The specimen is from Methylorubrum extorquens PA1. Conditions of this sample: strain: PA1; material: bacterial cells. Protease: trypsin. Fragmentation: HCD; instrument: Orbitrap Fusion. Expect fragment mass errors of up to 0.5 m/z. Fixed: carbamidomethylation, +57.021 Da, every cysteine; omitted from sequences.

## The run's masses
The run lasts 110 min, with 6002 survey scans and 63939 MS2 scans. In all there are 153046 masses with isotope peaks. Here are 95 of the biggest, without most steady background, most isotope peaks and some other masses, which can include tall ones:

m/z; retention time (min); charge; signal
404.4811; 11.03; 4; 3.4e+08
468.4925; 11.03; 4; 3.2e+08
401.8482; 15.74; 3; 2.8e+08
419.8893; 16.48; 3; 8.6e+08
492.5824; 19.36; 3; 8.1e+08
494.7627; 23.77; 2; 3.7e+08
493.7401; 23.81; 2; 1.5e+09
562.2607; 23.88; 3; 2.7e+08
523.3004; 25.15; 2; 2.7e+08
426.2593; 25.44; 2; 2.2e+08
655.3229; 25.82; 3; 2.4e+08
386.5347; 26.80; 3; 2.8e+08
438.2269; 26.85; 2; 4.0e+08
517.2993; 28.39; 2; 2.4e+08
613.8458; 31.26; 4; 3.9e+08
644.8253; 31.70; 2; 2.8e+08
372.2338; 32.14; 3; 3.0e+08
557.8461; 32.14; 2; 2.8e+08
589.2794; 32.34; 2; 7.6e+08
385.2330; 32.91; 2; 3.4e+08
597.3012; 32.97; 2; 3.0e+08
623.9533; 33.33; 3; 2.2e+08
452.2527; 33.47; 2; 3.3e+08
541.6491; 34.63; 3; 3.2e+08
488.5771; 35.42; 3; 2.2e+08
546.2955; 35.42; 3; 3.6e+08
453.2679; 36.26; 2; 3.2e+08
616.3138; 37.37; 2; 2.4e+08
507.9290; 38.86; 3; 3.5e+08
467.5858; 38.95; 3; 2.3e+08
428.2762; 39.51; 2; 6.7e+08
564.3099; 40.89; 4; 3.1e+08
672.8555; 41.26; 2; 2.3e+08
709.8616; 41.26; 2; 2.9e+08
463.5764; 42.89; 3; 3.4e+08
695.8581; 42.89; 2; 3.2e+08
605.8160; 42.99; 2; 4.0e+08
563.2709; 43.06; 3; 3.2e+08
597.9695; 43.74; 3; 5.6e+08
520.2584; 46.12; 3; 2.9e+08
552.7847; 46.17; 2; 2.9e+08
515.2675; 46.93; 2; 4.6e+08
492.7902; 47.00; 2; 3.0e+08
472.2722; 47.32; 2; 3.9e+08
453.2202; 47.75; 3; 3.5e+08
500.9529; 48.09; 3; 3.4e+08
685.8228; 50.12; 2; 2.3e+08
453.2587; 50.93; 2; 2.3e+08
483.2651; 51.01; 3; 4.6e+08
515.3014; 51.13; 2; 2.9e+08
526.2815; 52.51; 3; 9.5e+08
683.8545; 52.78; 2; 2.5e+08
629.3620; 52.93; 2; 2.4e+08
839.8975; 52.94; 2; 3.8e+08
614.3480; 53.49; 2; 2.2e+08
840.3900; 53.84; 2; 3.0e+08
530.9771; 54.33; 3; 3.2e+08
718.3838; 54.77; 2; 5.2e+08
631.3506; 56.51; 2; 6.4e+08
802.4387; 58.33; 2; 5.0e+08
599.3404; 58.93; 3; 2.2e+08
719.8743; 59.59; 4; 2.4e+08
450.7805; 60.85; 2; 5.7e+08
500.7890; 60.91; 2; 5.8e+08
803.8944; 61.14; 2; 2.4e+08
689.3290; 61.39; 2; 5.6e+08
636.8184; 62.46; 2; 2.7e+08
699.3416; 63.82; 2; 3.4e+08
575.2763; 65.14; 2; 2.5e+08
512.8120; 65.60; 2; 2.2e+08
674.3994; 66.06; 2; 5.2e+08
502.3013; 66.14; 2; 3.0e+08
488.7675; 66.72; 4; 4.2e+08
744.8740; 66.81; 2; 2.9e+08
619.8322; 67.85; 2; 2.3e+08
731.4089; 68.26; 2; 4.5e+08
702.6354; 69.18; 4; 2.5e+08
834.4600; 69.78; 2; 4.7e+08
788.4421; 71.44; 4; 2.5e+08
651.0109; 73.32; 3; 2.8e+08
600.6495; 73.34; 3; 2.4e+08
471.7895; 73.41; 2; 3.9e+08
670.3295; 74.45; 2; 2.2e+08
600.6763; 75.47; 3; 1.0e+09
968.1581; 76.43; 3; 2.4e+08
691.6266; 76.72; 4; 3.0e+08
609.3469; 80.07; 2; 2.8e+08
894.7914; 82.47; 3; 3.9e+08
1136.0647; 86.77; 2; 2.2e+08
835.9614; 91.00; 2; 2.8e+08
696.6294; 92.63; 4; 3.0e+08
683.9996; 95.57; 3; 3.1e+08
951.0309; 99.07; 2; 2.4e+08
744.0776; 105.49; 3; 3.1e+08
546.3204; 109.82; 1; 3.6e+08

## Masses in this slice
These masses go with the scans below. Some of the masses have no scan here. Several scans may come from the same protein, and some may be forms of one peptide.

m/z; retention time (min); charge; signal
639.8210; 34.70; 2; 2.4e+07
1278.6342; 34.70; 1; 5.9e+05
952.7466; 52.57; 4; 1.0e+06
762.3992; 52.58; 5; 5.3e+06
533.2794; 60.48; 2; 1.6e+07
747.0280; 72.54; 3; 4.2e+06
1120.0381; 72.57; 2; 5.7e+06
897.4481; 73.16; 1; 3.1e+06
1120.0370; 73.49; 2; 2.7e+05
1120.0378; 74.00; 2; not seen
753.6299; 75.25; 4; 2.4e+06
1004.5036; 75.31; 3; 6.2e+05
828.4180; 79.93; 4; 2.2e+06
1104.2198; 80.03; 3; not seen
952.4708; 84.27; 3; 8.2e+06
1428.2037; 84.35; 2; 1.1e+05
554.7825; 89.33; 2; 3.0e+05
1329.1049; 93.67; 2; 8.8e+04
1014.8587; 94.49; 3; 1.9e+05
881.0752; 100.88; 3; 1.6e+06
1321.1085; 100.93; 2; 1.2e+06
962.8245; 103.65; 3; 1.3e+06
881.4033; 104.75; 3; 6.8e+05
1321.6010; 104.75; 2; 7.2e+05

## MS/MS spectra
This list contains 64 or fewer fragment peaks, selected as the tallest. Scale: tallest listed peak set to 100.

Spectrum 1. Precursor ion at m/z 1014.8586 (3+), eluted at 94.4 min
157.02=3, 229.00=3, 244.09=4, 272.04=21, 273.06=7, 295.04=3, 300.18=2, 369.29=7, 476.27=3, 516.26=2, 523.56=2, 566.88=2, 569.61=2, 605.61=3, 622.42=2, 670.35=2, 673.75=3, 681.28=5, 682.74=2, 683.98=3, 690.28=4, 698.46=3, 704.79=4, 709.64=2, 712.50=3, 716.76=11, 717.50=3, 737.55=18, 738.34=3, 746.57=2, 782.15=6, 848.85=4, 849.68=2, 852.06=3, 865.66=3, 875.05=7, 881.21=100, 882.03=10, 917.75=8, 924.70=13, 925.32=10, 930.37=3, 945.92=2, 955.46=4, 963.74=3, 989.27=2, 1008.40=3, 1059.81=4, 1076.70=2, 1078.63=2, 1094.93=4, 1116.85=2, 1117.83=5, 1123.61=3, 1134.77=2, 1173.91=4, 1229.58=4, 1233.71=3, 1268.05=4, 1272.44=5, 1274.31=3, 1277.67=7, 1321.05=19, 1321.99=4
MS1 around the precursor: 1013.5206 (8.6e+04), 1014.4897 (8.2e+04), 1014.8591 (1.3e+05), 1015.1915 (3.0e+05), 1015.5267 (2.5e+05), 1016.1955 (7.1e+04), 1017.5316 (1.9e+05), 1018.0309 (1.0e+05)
Assignments: {"737.55": "y6+", "963.74": "y8+", "1078.63": "y9+", "1059.81": "y19++", "1116.85": "y20++", "1272.44": "y23++", "1321.05": "y24++", "881.21": "y24+++", "924.70": "y25+++", "272.04": "b3+", "698.46": "b7+", "925.32": "b9+", "622.42": "y5-H2O+", "917.75": "b18-H2O++", "244.09": "a3+"}
Assignment: DGVMPPTLNLDNPSVETAIDLIPHEAKR
Confidence: 0.90
Protein: 3-oxoacyl-[acyl-carrier-protein] synthase 2 (BK022_15595, A0A1S1P7R7, Methylorubrum extorquens)

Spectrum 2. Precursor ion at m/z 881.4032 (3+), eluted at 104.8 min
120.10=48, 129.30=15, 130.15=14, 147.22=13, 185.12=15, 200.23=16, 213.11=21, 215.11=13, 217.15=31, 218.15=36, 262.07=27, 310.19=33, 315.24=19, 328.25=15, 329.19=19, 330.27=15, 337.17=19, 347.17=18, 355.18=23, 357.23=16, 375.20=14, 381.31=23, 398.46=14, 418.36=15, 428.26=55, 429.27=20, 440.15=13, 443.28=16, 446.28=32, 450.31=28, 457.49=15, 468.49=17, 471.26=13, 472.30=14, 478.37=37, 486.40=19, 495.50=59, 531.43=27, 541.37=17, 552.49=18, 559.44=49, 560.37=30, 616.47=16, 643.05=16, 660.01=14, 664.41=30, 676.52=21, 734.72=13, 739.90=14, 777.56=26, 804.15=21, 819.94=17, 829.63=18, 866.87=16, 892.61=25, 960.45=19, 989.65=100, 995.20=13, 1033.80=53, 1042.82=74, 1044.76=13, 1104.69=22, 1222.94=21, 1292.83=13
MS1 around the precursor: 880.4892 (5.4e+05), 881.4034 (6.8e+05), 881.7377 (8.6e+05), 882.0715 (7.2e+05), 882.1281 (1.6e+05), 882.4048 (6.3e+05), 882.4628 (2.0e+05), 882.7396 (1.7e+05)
Assignments: {"147.22": "y1+", "218.15": "y2+", "478.37": "y4+", "664.41": "y5+", "777.56": "y6+", "892.61": "y7+", "989.65": "y8+", "495.50": "y8++", "1104.69": "y9+", "1042.82": "y19++", "185.12": "b2+", "446.28": "b4+", "559.44": "b5+", "129.30": "y1-H2O+", "428.26": "b4-H2O+", "541.37": "b5-H2O+", "418.36": "a4+", "531.43": "a5+", "120.10": "immonium F", "429.27": "b4-H2O+ 13C"}
Assignment: IACTLPFGDGSNGTFN(deam)PDLWMEAK
Confidence: 0.55
Close rivals: IACTLPFGDGSN(deam)GTFNPDLWMEAK [0.40]
Too few site-determining ions to place the modification firmly.
Protein: 3-oxoacyl-[acyl-carrier-protein] synthase 2 (BK022_15595, A0A1S1P7R7, Methylorubrum extorquens)

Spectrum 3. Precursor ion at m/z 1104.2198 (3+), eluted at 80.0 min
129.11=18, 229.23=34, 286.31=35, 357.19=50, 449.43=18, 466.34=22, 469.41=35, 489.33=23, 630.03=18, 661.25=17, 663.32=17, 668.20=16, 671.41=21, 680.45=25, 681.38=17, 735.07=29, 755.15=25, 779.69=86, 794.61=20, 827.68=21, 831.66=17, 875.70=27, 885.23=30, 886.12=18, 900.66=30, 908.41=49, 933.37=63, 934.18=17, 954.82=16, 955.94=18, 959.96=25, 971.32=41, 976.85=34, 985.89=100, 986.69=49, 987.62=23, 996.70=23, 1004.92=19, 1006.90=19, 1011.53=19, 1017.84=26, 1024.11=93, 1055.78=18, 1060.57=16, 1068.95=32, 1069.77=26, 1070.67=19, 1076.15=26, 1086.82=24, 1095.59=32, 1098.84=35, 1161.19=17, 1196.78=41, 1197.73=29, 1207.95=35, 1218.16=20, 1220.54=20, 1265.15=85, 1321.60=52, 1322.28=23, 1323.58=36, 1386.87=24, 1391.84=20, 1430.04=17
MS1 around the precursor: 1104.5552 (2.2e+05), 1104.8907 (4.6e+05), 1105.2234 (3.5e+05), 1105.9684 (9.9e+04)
Assignments: {"1086.82": "y9+", "630.03": "y11++", "735.07": "y13++", "908.41": "y17++", "976.85": "y18++", "1068.95": "y20++", "1321.60": "y24++", "985.89": "y27+++", "1024.11": "y28+++", "129.11": "b2+", "357.19": "b4+", "680.45": "b13++", "1055.78": "b21++"}
Assignment: AGIDPSEIDYINAHGTSTPLGDELELKAVER
Confidence: 0.90
Protein: 3-oxoacyl-[acyl-carrier-protein] synthase 2 (BK022_15595, A0A1S1P7R7, Methylorubrum extorquens)

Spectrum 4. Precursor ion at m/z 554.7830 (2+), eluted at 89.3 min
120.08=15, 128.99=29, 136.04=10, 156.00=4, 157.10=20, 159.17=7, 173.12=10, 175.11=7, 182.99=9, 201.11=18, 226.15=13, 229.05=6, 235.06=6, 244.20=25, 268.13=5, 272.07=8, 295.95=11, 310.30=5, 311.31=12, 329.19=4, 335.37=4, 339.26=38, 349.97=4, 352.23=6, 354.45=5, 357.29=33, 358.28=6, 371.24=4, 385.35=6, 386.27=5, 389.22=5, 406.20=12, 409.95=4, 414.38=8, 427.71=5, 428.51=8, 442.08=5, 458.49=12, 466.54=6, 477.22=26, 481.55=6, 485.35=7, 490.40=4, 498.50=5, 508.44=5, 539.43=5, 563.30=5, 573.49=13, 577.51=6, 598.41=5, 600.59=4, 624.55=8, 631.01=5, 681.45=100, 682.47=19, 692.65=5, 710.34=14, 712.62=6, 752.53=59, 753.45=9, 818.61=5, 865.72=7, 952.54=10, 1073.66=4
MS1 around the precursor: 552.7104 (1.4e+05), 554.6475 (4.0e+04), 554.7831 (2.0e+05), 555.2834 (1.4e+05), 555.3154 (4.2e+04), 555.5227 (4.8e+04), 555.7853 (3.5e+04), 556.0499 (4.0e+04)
Assignments: {"175.11": "y1+", "335.37": "y2+", "406.20": "y3+", "477.22": "y4+", "624.55": "y5+", "681.45": "y6+", "752.53": "y7+", "952.54": "y9+", "157.10": "b1+", "244.20": "b2+", "357.29": "b3+", "428.51": "b4+", "485.35": "b5+", "389.22": "y3-NH3+", "226.15": "b2-H2O+", "339.26": "b3-H2O+", "128.99": "a1+", "329.19": "a3+", "120.08": "immonium F", "358.28": "b3+ 13C", "682.47": "y6+ 13C", "753.45": "y7+ 13C"}
Assignment: (carb)-LSLAGFAACR
Confidence: 0.90
Protein: 3-oxoacyl-[acyl-carrier-protein] synthase 2 (BK022_15595, A0A1S1P7R7, Methylorubrum extorquens)

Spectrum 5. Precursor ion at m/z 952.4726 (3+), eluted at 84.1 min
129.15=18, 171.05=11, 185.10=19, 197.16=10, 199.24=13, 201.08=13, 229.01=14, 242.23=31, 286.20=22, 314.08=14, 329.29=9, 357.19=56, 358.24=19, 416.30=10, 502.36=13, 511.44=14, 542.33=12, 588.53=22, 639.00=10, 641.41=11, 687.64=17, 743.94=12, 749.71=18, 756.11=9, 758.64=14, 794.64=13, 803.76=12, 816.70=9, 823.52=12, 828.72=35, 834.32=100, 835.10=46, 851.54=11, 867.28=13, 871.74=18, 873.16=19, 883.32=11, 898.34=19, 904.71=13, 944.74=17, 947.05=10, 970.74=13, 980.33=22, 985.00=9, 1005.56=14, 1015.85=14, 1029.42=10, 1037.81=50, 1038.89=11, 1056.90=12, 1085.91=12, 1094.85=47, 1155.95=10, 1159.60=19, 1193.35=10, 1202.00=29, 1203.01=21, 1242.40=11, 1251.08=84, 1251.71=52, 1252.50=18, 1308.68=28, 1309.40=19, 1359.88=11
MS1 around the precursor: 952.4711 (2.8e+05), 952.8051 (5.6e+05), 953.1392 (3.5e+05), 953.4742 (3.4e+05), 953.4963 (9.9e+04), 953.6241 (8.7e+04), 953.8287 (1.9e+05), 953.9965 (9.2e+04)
Assignments: {"502.36": "y4+", "1202.00": "y22++", "129.15": "b2+", "242.23": "b3+", "357.19": "b4+", "871.74": "b17++", "329.29": "a4+", "898.34": "b9+ or y17++", "970.74": "b19++ or y18-H2O++", "1359.88": "y13+ or b13+", "358.24": "b4+ 13C"}
Assignment: AGIDPSEIDYINAHGTSTPLGDELELK
Confidence: 0.90
Protein: 3-oxoacyl-[acyl-carrier-protein] synthase 2 (BK022_15595, A0A1S1P7R7, Methylorubrum extorquens)

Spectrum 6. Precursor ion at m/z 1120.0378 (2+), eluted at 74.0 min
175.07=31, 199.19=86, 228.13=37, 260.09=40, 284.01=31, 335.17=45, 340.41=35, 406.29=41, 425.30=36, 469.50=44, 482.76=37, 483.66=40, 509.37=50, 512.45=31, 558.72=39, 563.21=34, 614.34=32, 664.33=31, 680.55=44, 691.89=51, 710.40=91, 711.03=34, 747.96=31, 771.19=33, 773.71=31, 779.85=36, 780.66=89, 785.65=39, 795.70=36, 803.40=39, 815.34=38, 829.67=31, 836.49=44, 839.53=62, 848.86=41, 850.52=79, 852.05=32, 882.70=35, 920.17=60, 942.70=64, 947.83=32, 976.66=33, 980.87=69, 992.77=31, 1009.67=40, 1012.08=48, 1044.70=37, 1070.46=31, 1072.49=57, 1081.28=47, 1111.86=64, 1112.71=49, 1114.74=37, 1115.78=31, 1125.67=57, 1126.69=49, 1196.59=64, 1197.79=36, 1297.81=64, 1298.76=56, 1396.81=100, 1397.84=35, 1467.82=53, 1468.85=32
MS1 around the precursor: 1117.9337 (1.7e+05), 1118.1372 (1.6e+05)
Assignments: {"175.07": "y1+", "335.17": "y2+", "406.29": "y3+", "850.52": "y7+", "1125.67": "y9+", "1196.59": "y10+", "1297.81": "y11+", "1396.81": "y12+", "1467.82": "y13+", "614.34": "b7+", "942.70": "b11+", "1114.74": "b13+", "199.19": "a2+", "1115.78": "b13+ 13C", "1126.69": "y9+ 13C", "1197.79": "y10+ 13C", "1298.76": "y11+ 13C", "1397.84": "y12+ 13C", "1468.85": "y13+ 13C"}
Assignment: LIAGDSGASAVTAFQTDDLACR
Confidence: 0.90
Protein: 3-oxoacyl-[acyl-carrier-protein] synthase 2 (BK022_15595, A0A1S1P7R7, Methylorubrum extorquens)

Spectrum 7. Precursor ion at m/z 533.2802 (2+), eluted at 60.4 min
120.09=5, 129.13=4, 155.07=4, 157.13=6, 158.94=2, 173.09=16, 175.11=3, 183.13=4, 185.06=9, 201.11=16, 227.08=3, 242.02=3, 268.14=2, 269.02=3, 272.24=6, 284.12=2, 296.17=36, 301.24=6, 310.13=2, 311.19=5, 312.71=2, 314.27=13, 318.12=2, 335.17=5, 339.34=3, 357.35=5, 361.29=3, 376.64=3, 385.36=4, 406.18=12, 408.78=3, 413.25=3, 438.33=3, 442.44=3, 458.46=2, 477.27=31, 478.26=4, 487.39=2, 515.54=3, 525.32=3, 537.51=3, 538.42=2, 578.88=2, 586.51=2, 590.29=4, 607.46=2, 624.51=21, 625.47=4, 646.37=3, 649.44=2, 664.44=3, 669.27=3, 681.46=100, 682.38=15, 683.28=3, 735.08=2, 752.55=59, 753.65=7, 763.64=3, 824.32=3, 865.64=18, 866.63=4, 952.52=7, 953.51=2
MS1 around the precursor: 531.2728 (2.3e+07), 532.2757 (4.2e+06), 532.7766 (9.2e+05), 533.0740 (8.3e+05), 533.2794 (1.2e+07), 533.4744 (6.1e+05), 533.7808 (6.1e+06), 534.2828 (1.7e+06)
Against scan 4, the neutral mass is about 43.01 Da lighter. Recurring here: that scan's y1+, y2+, y3+, y4+, y5+, y6+, y7+ and y9+. Shifted by that mass: scan 4's b2+ to 201.11, b3+ to 314.27, b4+ to 385.36, b5+ to 442.44.
Assignments: {"175.11": "y1+", "335.17": "y2+", "406.18": "y3+", "477.27": "y4+", "624.51": "y5+", "681.46": "y6+", "752.55": "y7+", "865.64": "y8+", "952.52": "y9+", "201.11": "b2+", "314.27": "b3+", "385.36": "b4+", "442.44": "b5+", "157.13": "y1-H2O+", "664.44": "y6-NH3+", "183.13": "b2-H2O+", "296.17": "b3-H2O+", "173.09": "a2+", "357.35": "a4+", "120.09": "immonium F", "478.26": "y4+ 13C", "625.47": "y5+ 13C", "682.38": "y6+ 13C", "753.65": "y7+ 13C", "866.63": "y8+ 13C", "953.51": "y9+ 13C"}
Assignment: LSLAGFAACR
Confidence: 0.99
Protein: 3-oxoacyl-[acyl-carrier-protein] synthase 2 (BK022_15595, A0A1S1P7R7, Methylorubrum extorquens)

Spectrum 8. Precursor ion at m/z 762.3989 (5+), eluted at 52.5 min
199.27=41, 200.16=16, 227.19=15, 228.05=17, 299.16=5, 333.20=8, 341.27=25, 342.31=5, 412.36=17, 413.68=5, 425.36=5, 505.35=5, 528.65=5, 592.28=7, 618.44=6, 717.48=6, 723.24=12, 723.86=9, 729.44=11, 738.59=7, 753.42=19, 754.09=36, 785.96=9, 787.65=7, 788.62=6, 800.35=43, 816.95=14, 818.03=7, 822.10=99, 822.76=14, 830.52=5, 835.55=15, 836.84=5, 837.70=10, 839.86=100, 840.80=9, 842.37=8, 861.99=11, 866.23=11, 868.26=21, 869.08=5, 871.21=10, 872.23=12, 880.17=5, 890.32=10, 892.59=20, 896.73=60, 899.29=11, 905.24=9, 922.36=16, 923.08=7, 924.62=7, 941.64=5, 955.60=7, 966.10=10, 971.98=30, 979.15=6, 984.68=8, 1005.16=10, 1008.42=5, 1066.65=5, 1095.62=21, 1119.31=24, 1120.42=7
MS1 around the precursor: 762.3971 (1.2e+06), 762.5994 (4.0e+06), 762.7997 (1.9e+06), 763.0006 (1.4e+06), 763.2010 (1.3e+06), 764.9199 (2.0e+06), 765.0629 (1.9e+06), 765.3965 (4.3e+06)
Assignments: {"333.20": "y3+", "505.35": "y5+", "618.44": "y6+", "413.68": "y8++", "787.65": "y16++", "1095.62": "y33+++", "1119.31": "y34+++", "227.19": "b2+", "341.27": "b3+", "896.73": "b9+", "199.27": "a2+"}
Assignment: IINLASGQVSIQHGLKGPNHAVVTACSTGAHAIGDASR
Confidence: 0.90
Protein: 3-oxoacyl-[acyl-carrier-protein] synthase 2 (BK022_15595, A0A1S1P7R7, Methylorubrum extorquens)

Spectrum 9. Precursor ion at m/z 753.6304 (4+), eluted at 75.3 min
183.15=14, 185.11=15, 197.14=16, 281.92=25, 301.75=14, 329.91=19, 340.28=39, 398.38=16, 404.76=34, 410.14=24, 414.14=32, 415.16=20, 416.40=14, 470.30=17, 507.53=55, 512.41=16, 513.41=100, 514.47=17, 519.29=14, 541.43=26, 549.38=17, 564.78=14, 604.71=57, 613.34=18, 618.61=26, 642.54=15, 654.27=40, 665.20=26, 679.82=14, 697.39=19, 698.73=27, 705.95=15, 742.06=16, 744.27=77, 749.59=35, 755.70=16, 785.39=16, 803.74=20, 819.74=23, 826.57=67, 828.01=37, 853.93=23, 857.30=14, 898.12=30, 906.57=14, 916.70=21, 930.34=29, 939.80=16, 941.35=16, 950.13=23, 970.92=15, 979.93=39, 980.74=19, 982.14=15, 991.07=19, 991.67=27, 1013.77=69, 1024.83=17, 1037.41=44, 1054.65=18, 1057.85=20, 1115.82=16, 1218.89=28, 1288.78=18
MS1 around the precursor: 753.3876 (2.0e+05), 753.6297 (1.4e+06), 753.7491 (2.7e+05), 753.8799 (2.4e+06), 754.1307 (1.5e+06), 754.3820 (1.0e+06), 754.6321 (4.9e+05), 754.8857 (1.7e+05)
Assignments: {"803.74": "y7+", "916.70": "y8+", "1013.77": "y9+", "507.53": "y9++", "898.12": "y17++", "979.93": "y18++", "1037.41": "y19++", "398.38": "b4+", "513.41": "b5+", "697.39": "b7+", "826.57": "b8+", "414.14": "b8++", "939.80": "b9+", "470.30": "b9++", "1054.65": "b10+", "604.71": "b17+++", "991.07": "b19-H2O++", "514.47": "b5+ 13C"}
Assignment: RAGIDPSEIDYINAHGTSTPLGDELELK
Confidence: 0.90
Protein: 3-oxoacyl-[acyl-carrier-protein] synthase 2 (BK022_15595, A0A1S1P7R7, Methylorubrum extorquens)

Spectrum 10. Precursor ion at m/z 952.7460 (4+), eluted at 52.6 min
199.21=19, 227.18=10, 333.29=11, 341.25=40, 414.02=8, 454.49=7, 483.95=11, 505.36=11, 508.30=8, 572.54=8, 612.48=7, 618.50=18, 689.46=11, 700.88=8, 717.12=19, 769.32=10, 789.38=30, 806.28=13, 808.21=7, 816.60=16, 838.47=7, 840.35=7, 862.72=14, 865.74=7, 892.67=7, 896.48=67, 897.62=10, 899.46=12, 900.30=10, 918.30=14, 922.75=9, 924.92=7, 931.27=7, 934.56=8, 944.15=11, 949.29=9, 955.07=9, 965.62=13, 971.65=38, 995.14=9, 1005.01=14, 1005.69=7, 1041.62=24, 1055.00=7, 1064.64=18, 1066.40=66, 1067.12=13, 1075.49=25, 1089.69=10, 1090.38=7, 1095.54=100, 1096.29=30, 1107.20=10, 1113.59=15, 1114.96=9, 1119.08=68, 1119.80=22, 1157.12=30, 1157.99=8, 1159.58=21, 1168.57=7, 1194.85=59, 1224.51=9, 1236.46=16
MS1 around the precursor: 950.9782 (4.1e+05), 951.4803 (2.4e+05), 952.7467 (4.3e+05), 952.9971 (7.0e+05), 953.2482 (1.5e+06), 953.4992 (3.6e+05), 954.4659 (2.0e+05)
Same neutral mass as scan 8, at another charge and at about the same time. The peaks in common include that scan's b2+, b3+, b9+, y3+, y5+, y6+, y33+++ and y34+++.
Assignments: {"333.29": "y3+", "505.36": "y5+", "618.50": "y6+", "689.46": "y7+", "1075.49": "y22++", "717.12": "y22+++", "816.60": "y25+++", "1066.40": "y32+++", "1095.54": "y33+++", "1119.08": "y34+++", "1194.85": "y36+++", "227.18": "b2+", "341.25": "b3+", "454.49": "b4+", "612.48": "b6+", "896.48": "b9+", "995.14": "b30+++", "508.30": "b5-NH3+", "199.21": "a2+", "971.65": "y29+++ or b29+++", "1224.51": "b12+ or y25++"}
Assignment: IINLASGQVSIQHGLKGPNHAVVTACSTGAHAIGDASR
Confidence: 0.99
Protein: 3-oxoacyl-[acyl-carrier-protein] synthase 2 (BK022_15595, A0A1S1P7R7, Methylorubrum extorquens)

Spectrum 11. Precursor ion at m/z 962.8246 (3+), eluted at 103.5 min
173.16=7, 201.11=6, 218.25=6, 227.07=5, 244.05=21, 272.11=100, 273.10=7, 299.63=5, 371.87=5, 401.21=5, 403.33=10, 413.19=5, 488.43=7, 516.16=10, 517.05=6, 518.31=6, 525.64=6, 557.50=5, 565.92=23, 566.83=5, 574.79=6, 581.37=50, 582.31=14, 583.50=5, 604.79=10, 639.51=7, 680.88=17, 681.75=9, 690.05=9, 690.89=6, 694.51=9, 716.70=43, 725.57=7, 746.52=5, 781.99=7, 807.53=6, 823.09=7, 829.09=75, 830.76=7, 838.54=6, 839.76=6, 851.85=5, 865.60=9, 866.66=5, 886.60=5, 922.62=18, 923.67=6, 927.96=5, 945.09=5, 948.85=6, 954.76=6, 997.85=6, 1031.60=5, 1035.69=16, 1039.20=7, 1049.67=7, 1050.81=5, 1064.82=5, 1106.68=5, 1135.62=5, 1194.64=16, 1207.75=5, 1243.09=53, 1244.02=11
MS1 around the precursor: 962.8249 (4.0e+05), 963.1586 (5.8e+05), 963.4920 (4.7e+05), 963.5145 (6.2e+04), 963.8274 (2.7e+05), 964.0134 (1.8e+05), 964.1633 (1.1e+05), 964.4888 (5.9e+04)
Relative to scan 1, this peptide measures about 156.10 Da lighter. The peaks in common include scan 1's b3+. Shifted by that mass, divided by the ion's charge: scan 1's y6+ to 581.37 (y5+ here), y8+ to 807.53 (y7+ here), y9+ to 922.62 (y8+ here), y24++ to 1243.09 (y23++ here), y24+++ to 829.09 (y23+++ here).
Assignments: {"218.25": "y2+", "581.37": "y5+", "694.51": "y6+", "807.53": "y7+", "922.62": "y8+", "1035.69": "y9+", "1106.68": "y10+", "1207.75": "y11+", "604.79": "y11++", "1243.09": "y23++", "829.09": "y23+++", "173.16": "b2+", "272.11": "b3+", "403.33": "b4+", "1135.62": "b11-H2O+", "1031.60": "b20-H2O++", "582.31": "y5+ 13C", "923.67": "y8+ 13C"}
Assignment: DGVMPPTLNLDNPSVETAIDLIPHEAK
Confidence: 0.90
Protein: 3-oxoacyl-[acyl-carrier-protein] synthase 2 (BK022_15595, A0A1S1P7R7, Methylorubrum extorquens)

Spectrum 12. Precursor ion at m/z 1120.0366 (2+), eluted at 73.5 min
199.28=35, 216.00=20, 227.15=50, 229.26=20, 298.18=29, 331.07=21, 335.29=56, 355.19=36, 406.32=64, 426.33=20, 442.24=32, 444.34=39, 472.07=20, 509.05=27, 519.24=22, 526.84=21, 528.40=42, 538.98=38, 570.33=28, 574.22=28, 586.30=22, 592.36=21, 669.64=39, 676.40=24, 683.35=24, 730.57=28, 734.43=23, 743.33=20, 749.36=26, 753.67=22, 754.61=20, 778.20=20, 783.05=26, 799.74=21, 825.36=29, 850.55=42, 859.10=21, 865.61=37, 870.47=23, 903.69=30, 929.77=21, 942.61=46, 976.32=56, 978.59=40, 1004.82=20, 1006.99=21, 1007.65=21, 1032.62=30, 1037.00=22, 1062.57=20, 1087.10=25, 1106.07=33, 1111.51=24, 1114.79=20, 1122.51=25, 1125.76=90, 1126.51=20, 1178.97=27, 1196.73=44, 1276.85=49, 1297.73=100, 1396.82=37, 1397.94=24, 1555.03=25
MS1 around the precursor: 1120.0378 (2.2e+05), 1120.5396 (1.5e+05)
Same precursor as scan 6 and at about the same time. The peaks in common include scan 6's b13+, y2+, y3+, y7+, y9+, y10+, y11+ and y12+.
Assignments: {"335.29": "y2+", "406.32": "y3+", "749.36": "y6+", "850.55": "y7+", "978.59": "y8+", "1125.76": "y9+", "1196.73": "y10+", "1297.73": "y11+", "1396.82": "y12+", "734.43": "y13++", "778.20": "y14++", "1006.99": "y20++", "942.61": "b11+", "1114.79": "b13+", "199.28": "a2+", "1397.94": "y12+ 13C"}
Assignment: LIAGDSGASAVTAFQTDDLACR
Confidence: 0.99
Protein: 3-oxoacyl-[acyl-carrier-protein] synthase 2 (BK022_15595, A0A1S1P7R7, Methylorubrum extorquens)

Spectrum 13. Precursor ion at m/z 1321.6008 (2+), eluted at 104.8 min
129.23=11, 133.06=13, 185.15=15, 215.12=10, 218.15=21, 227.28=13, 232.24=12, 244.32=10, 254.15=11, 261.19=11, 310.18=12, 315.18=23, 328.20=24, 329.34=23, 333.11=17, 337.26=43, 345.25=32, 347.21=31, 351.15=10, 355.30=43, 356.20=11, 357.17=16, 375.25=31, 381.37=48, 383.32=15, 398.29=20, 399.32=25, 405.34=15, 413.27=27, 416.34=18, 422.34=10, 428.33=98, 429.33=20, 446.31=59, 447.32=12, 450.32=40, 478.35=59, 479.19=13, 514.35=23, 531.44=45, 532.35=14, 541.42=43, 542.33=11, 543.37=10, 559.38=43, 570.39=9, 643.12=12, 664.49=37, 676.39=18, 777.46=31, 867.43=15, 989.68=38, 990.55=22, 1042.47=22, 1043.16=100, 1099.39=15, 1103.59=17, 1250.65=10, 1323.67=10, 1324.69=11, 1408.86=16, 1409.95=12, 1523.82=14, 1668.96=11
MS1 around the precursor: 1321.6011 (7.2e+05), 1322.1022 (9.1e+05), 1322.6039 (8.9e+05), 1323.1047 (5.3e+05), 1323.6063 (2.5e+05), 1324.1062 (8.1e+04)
Assignments: {"218.15": "y2+", "347.21": "y3+", "478.35": "y4+", "664.49": "y5+", "777.46": "y6+", "989.68": "y8+", "1103.59": "y9+", "1250.65": "y10+", "1408.86": "y12+", "1523.82": "y13+", "1042.47": "y19++", "1099.39": "y20++", "185.15": "b2+", "345.25": "b3+", "446.31": "b4+", "559.38": "b5+", "129.23": "y1-H2O+", "328.20": "b3-NH3+", "428.33": "b4-H2O+", "541.42": "b5-H2O+", "531.44": "a5+", "429.33": "b4-H2O+ 13C", "447.32": "b4+ 13C", "479.19": "y4+ 13C", "542.33": "b5-H2O+ 13C", "990.55": "y8+ 13C", "1409.95": "y12+ 13C"}
Assignment: IACTLPFGDGSN(deam)GTFNPDLWMEAK
Confidence: 0.95
Protein: 3-oxoacyl-[acyl-carrier-protein] synthase 2 (BK022_15595, A0A1S1P7R7, Methylorubrum extorquens)

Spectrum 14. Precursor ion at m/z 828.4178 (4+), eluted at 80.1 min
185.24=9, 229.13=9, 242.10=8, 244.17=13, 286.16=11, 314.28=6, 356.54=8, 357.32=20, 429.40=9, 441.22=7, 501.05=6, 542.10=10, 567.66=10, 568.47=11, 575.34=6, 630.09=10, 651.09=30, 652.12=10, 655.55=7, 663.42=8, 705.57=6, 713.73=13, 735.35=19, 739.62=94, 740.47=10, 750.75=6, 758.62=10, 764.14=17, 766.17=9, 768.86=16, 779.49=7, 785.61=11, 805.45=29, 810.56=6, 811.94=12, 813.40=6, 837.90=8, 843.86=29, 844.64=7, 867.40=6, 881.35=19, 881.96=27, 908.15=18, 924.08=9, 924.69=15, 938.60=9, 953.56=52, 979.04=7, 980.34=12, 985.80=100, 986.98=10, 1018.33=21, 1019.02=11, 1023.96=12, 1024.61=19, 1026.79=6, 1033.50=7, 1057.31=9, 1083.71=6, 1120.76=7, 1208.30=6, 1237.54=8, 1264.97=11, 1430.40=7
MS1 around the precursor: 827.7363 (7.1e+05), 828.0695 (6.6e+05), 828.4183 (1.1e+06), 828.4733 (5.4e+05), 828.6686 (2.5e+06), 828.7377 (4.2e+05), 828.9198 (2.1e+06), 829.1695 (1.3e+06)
Same neutral mass as scan 3, at another charge and at about the same time. Recurring here: scan 3's b4+, y11++, y17++, y27+++ and y28+++.
Assignments: {"630.09": "y11++", "785.61": "y14++", "908.15": "y17++", "750.75": "y21+++", "805.45": "y22+++", "1264.97": "y23++", "953.56": "y26+++", "985.80": "y27+++", "1023.96": "y28+++", "242.10": "b3+", "357.32": "b4+", "286.16": "y2-H2O+", "1033.50": "a10+", "881.35": "y24+++ or b9-NH3+"}
Assignment: AGIDPSEIDYINAHGTSTPLGDELELKAVER
Confidence: 0.90
Protein: 3-oxoacyl-[acyl-carrier-protein] synthase 2 (BK022_15595, A0A1S1P7R7, Methylorubrum extorquens)

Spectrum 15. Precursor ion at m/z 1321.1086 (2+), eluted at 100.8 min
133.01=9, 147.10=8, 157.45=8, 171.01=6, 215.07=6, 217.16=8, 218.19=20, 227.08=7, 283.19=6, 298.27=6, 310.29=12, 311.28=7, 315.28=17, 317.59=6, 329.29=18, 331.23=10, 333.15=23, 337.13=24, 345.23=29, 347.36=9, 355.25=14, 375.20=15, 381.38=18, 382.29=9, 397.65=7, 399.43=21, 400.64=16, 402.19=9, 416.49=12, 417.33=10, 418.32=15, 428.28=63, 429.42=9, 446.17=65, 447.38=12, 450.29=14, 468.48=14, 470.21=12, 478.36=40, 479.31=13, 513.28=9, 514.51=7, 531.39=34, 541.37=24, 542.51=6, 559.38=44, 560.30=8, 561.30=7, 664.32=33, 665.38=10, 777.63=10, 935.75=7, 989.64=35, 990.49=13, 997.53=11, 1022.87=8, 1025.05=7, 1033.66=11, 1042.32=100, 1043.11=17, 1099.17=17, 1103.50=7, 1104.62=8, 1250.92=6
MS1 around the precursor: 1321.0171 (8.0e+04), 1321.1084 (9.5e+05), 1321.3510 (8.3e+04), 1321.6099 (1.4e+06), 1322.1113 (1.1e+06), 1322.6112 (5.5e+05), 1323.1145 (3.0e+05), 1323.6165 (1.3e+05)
Compared with scan 13, the neutral mass is about 0.98 Da lighter. Recurring here: that scan's y2+, y3+, y4+, y5+, y6+, y8+, y9+ and y19++.
Assignments: {"147.10": "y1+", "218.19": "y2+", "347.36": "y3+", "478.36": "y4+", "664.32": "y5+", "777.63": "y6+", "989.64": "y8+", "1103.50": "y9+", "1042.32": "y19++", "345.23": "b3+", "446.17": "b4+", "559.38": "b5+", "329.29": "y3-H2O+", "428.28": "b4-H2O+", "541.37": "b5-H2O+", "157.45": "a2+", "418.32": "a4+", "531.39": "a5+", "429.42": "b4-H2O+ 13C", "479.31": "y4+ 13C", "542.51": "b5-H2O+ 13C", "560.30": "b5+ 13C", "665.38": "y5+ 13C", "990.49": "y8+ 13C"}
Assignment: IACTLPFGDGSNGTFNPDLWMEAK
Confidence: 0.99
Protein: 3-oxoacyl-[acyl-carrier-protein] synthase 2 (BK022_15595, A0A1S1P7R7, Methylorubrum extorquens)

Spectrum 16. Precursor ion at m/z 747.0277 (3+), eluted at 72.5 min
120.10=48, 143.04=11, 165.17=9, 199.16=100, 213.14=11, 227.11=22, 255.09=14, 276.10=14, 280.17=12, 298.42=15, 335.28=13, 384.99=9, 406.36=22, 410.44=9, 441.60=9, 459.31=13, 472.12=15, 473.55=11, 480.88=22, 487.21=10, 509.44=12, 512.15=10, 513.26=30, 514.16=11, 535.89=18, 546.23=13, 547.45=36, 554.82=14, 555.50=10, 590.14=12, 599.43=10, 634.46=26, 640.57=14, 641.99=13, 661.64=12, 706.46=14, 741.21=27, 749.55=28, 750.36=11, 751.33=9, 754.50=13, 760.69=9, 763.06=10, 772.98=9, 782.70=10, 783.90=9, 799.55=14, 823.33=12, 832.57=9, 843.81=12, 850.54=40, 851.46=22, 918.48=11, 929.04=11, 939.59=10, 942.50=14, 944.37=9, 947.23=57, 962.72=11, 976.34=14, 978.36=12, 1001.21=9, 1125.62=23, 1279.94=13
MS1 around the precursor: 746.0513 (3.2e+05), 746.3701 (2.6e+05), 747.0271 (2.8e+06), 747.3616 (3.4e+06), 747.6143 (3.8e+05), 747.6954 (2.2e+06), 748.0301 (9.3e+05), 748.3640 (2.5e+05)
Same neutral mass as scan 6, in a different charge state. Shared peaks include that scan's y2+, y3+, y7+ and y9+.
Assignments: {"335.28": "y2+", "406.36": "y3+", "634.46": "y5+", "749.55": "y6+", "850.54": "y7+", "1125.62": "y9+", "298.42": "b3+", "472.12": "b11++", "640.57": "y11-H2O++", "962.72": "y19-H2O++", "754.50": "b9-H2O+", "513.26": "b12-H2O++", "199.16": "a2+", "741.21": "p-H2O+++", "120.10": "immonium F", "750.36": "y6+ 13C", "851.46": "y7+ 13C"}
Assignment: LIAGDSGASAVTAFQTDDLACR
Confidence: 0.99
Protein: 3-oxoacyl-[acyl-carrier-protein] synthase 2 (BK022_15595, A0A1S1P7R7, Methylorubrum extorquens)

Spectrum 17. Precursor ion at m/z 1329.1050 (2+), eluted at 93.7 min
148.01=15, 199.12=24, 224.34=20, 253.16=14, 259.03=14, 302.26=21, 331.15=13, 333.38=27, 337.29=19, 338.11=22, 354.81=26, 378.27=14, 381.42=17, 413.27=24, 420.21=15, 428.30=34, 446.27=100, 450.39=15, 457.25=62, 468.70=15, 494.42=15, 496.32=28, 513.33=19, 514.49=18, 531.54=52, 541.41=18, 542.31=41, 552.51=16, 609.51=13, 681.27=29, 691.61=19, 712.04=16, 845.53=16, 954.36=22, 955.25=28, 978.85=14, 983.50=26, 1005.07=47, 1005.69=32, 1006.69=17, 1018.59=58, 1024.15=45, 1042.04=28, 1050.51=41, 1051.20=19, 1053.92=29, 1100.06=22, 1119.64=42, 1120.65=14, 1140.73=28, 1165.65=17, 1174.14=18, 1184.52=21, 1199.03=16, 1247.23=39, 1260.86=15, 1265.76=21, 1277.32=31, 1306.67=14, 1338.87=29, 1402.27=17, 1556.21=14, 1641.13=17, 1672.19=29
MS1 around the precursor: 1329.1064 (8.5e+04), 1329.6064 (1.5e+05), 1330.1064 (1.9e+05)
Compared with scan 15, this peptide measures about 15.99 Da heavier. The peaks in common include scan 15's b4+. Moved by the same mass: that scan's y4+ to 494.42, y8+ to 1005.69.
Assignments: {"494.42": "y4+", "1005.69": "y8+", "446.27": "b4+", "428.30": "b4-H2O+", "541.41": "b5-H2O+", "1119.64": "y9+ or b11+", "1006.69": "y8+ 13C"}
Assignment: IACTLPFGDGSNGTFNPDLWM(ox)EAK
Confidence: 0.60
Protein: 3-oxoacyl-[acyl-carrier-protein] synthase 2 (BK022_15595, A0A1S1P7R7, Methylorubrum extorquens), if the peptide is right

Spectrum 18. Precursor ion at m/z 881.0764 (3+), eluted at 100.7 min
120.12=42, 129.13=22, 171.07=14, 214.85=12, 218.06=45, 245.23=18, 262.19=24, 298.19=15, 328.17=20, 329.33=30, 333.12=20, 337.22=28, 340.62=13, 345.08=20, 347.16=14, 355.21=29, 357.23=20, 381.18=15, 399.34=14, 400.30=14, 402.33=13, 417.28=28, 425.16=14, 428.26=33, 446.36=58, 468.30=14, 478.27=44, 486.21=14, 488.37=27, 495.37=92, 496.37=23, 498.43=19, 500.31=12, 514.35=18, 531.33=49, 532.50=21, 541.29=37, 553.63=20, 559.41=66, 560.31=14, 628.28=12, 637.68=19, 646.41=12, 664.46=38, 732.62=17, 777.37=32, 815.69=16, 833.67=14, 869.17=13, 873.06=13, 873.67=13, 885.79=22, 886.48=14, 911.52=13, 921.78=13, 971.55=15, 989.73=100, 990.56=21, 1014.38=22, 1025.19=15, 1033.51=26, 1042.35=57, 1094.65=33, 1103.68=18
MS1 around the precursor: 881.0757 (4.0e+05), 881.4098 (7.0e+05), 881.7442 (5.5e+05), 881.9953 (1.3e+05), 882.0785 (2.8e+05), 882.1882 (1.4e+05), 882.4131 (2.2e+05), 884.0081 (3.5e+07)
The same neutral mass as scan 15, at another charge and at about the same time. Recurring here: that scan's b5+, y2+, y3+, y4+, y5+, y6+, y9+ and y19++.
Assignments: {"218.06": "y2+", "347.16": "y3+", "478.27": "y4+", "664.46": "y5+", "777.37": "y6+", "495.37": "y8++", "1103.68": "y9+", "1042.35": "y19++", "345.08": "b3+", "446.36": "b4+", "559.41": "b5+", "129.13": "y1-H2O+", "329.33": "y3-H2O+", "971.55": "y8-H2O+", "428.26": "b4-H2O+", "541.29": "b5-H2O+", "989.73": "y8+ or b19++", "120.12": "immonium F", "560.31": "b5+ 13C"}
Assignment: IACTLPFGDGSNGTFNPDLWMEAK
Confidence: 0.90
Protein: 3-oxoacyl-[acyl-carrier-protein] synthase 2 (BK022_15595, A0A1S1P7R7, Methylorubrum extorquens)

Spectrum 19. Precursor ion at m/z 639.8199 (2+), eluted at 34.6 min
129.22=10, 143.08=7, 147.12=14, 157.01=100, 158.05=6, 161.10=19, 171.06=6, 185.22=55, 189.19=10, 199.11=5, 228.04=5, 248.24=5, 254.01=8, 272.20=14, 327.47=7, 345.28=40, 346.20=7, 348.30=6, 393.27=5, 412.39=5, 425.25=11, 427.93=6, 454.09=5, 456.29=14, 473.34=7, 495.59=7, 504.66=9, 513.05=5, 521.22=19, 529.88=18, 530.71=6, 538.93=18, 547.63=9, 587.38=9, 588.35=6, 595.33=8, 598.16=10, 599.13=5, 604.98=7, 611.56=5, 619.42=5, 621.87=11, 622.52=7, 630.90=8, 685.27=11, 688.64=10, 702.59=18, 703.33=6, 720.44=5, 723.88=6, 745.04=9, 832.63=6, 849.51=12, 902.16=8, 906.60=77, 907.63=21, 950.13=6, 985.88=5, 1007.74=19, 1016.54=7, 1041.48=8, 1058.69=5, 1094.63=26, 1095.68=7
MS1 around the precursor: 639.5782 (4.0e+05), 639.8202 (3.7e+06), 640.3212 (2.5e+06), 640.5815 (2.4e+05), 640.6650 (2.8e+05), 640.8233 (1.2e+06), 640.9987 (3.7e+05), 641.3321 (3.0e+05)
Assignments: {"147.12": "y1+", "248.24": "y2+", "345.28": "y3+", "473.34": "y4+", "588.35": "y5+", "702.59": "y6+", "849.51": "y7+", "425.25": "y7++", "906.60": "y8+", "1007.74": "y9+", "504.66": "y9++", "1094.63": "y10+", "185.22": "b2+", "272.20": "b3+", "129.22": "y1-H2O+", "456.29": "y4-NH3+", "538.93": "y10-H2O++", "412.39": "b5-H2O+", "630.90": "p-H2O++", "907.63": "y8+ 13C", "1095.68": "y10+ 13C"}
Assignment: ALSTGFNDQPTK
Confidence: 0.99
Protein: 3-oxoacyl-[acyl-carrier-protein] synthase 2 (BK022_15595, A0A1S1P7R7, Methylorubrum extorquens)

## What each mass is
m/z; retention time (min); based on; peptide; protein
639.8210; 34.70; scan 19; ALSTGFNDQPTK; 3-oxoacyl-[acyl-carrier-protein] synthase 2 (A0A1S1P7R7)
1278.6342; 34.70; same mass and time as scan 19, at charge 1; ALSTGFNDQPTK; 3-oxoacyl-[acyl-carrier-protein] synthase 2 (A0A1S1P7R7)
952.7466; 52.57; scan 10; IINLASGQVSIQHGLKGPNHAVVTACSTGAHAIGDASR; 3-oxoacyl-[acyl-carrier-protein] synthase 2 (A0A1S1P7R7)
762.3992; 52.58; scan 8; IINLASGQVSIQHGLKGPNHAVVTACSTGAHAIGDASR; 3-oxoacyl-[acyl-carrier-protein] synthase 2 (A0A1S1P7R7)
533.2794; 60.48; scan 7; LSLAGFAACR; 3-oxoacyl-[acyl-carrier-protein] synthase 2 (A0A1S1P7R7)
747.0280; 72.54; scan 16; LIAGDSGASAVTAFQTDDLACR; 3-oxoacyl-[acyl-carrier-protein] synthase 2 (A0A1S1P7R7)
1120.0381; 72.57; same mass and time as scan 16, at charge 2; LIAGDSGASAVTAFQTDDLACR; 3-oxoacyl-[acyl-carrier-protein] synthase 2 (A0A1S1P7R7)
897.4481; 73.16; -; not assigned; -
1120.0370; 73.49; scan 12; LIAGDSGASAVTAFQTDDLACR; 3-oxoacyl-[acyl-carrier-protein] synthase 2 (A0A1S1P7R7)
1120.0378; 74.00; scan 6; LIAGDSGASAVTAFQTDDLACR; 3-oxoacyl-[acyl-carrier-protein] synthase 2 (A0A1S1P7R7)
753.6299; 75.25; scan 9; RAGIDPSEIDYINAHGTSTPLGDELELK; 3-oxoacyl-[acyl-carrier-protein] synthase 2 (A0A1S1P7R7)
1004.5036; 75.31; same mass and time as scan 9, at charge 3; RAGIDPSEIDYINAHGTSTPLGDELELK; 3-oxoacyl-[acyl-carrier-protein] synthase 2 (A0A1S1P7R7)
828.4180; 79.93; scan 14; AGIDPSEIDYINAHGTSTPLGDELELKAVER; 3-oxoacyl-[acyl-carrier-protein] synthase 2 (A0A1S1P7R7)
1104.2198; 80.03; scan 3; AGIDPSEIDYINAHGTSTPLGDELELKAVER; 3-oxoacyl-[acyl-carrier-protein] synthase 2 (A0A1S1P7R7)
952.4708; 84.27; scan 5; AGIDPSEIDYINAHGTSTPLGDELELK; 3-oxoacyl-[acyl-carrier-protein] synthase 2 (A0A1S1P7R7)
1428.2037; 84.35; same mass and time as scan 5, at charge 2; AGIDPSEIDYINAHGTSTPLGDELELK; 3-oxoacyl-[acyl-carrier-protein] synthase 2 (A0A1S1P7R7)
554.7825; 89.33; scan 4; (carb)-LSLAGFAACR; 3-oxoacyl-[acyl-carrier-protein] synthase 2 (A0A1S1P7R7)
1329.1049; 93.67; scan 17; IACTLPFGDGSNGTFNPDLWM(ox)EAK (uncertain); 3-oxoacyl-[acyl-carrier-protein] synthase 2 (A0A1S1P7R7), if the peptide is right
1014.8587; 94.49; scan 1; DGVMPPTLNLDNPSVETAIDLIPHEAKR; 3-oxoacyl-[acyl-carrier-protein] synthase 2 (A0A1S1P7R7)
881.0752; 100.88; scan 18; IACTLPFGDGSNGTFNPDLWMEAK; 3-oxoacyl-[acyl-carrier-protein] synthase 2 (A0A1S1P7R7)
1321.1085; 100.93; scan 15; IACTLPFGDGSNGTFNPDLWMEAK; 3-oxoacyl-[acyl-carrier-protein] synthase 2 (A0A1S1P7R7)
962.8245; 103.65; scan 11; DGVMPPTLNLDNPSVETAIDLIPHEAK; 3-oxoacyl-[acyl-carrier-protein] synthase 2 (A0A1S1P7R7)
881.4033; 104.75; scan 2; IACTLPFGDGSNGTFN(deam)PDLWMEAK (site uncertain); 3-oxoacyl-[acyl-carrier-protein] synthase 2 (A0A1S1P7R7)
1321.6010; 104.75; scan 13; IACTLPFGDGSN(deam)GTFNPDLWMEAK; 3-oxoacyl-[acyl-carrier-protein] synthase 2 (A0A1S1P7R7)

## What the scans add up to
- Scans 1, 2, 3, 4, 5, 6, 7, 8, 9, 10, 11, 12, 13, 14, 15, 16, 18 and 19: 10 peptides of 3-oxoacyl-[acyl-carrier-protein] synthase 2 (BK022_15595, A0A1S1P7R7, Methylorubrum extorquens). These scans cover residues 26-71, 145-182, 204-225, 297-328 and 367-394 of its 420 residues. Scan 17 may belong here too.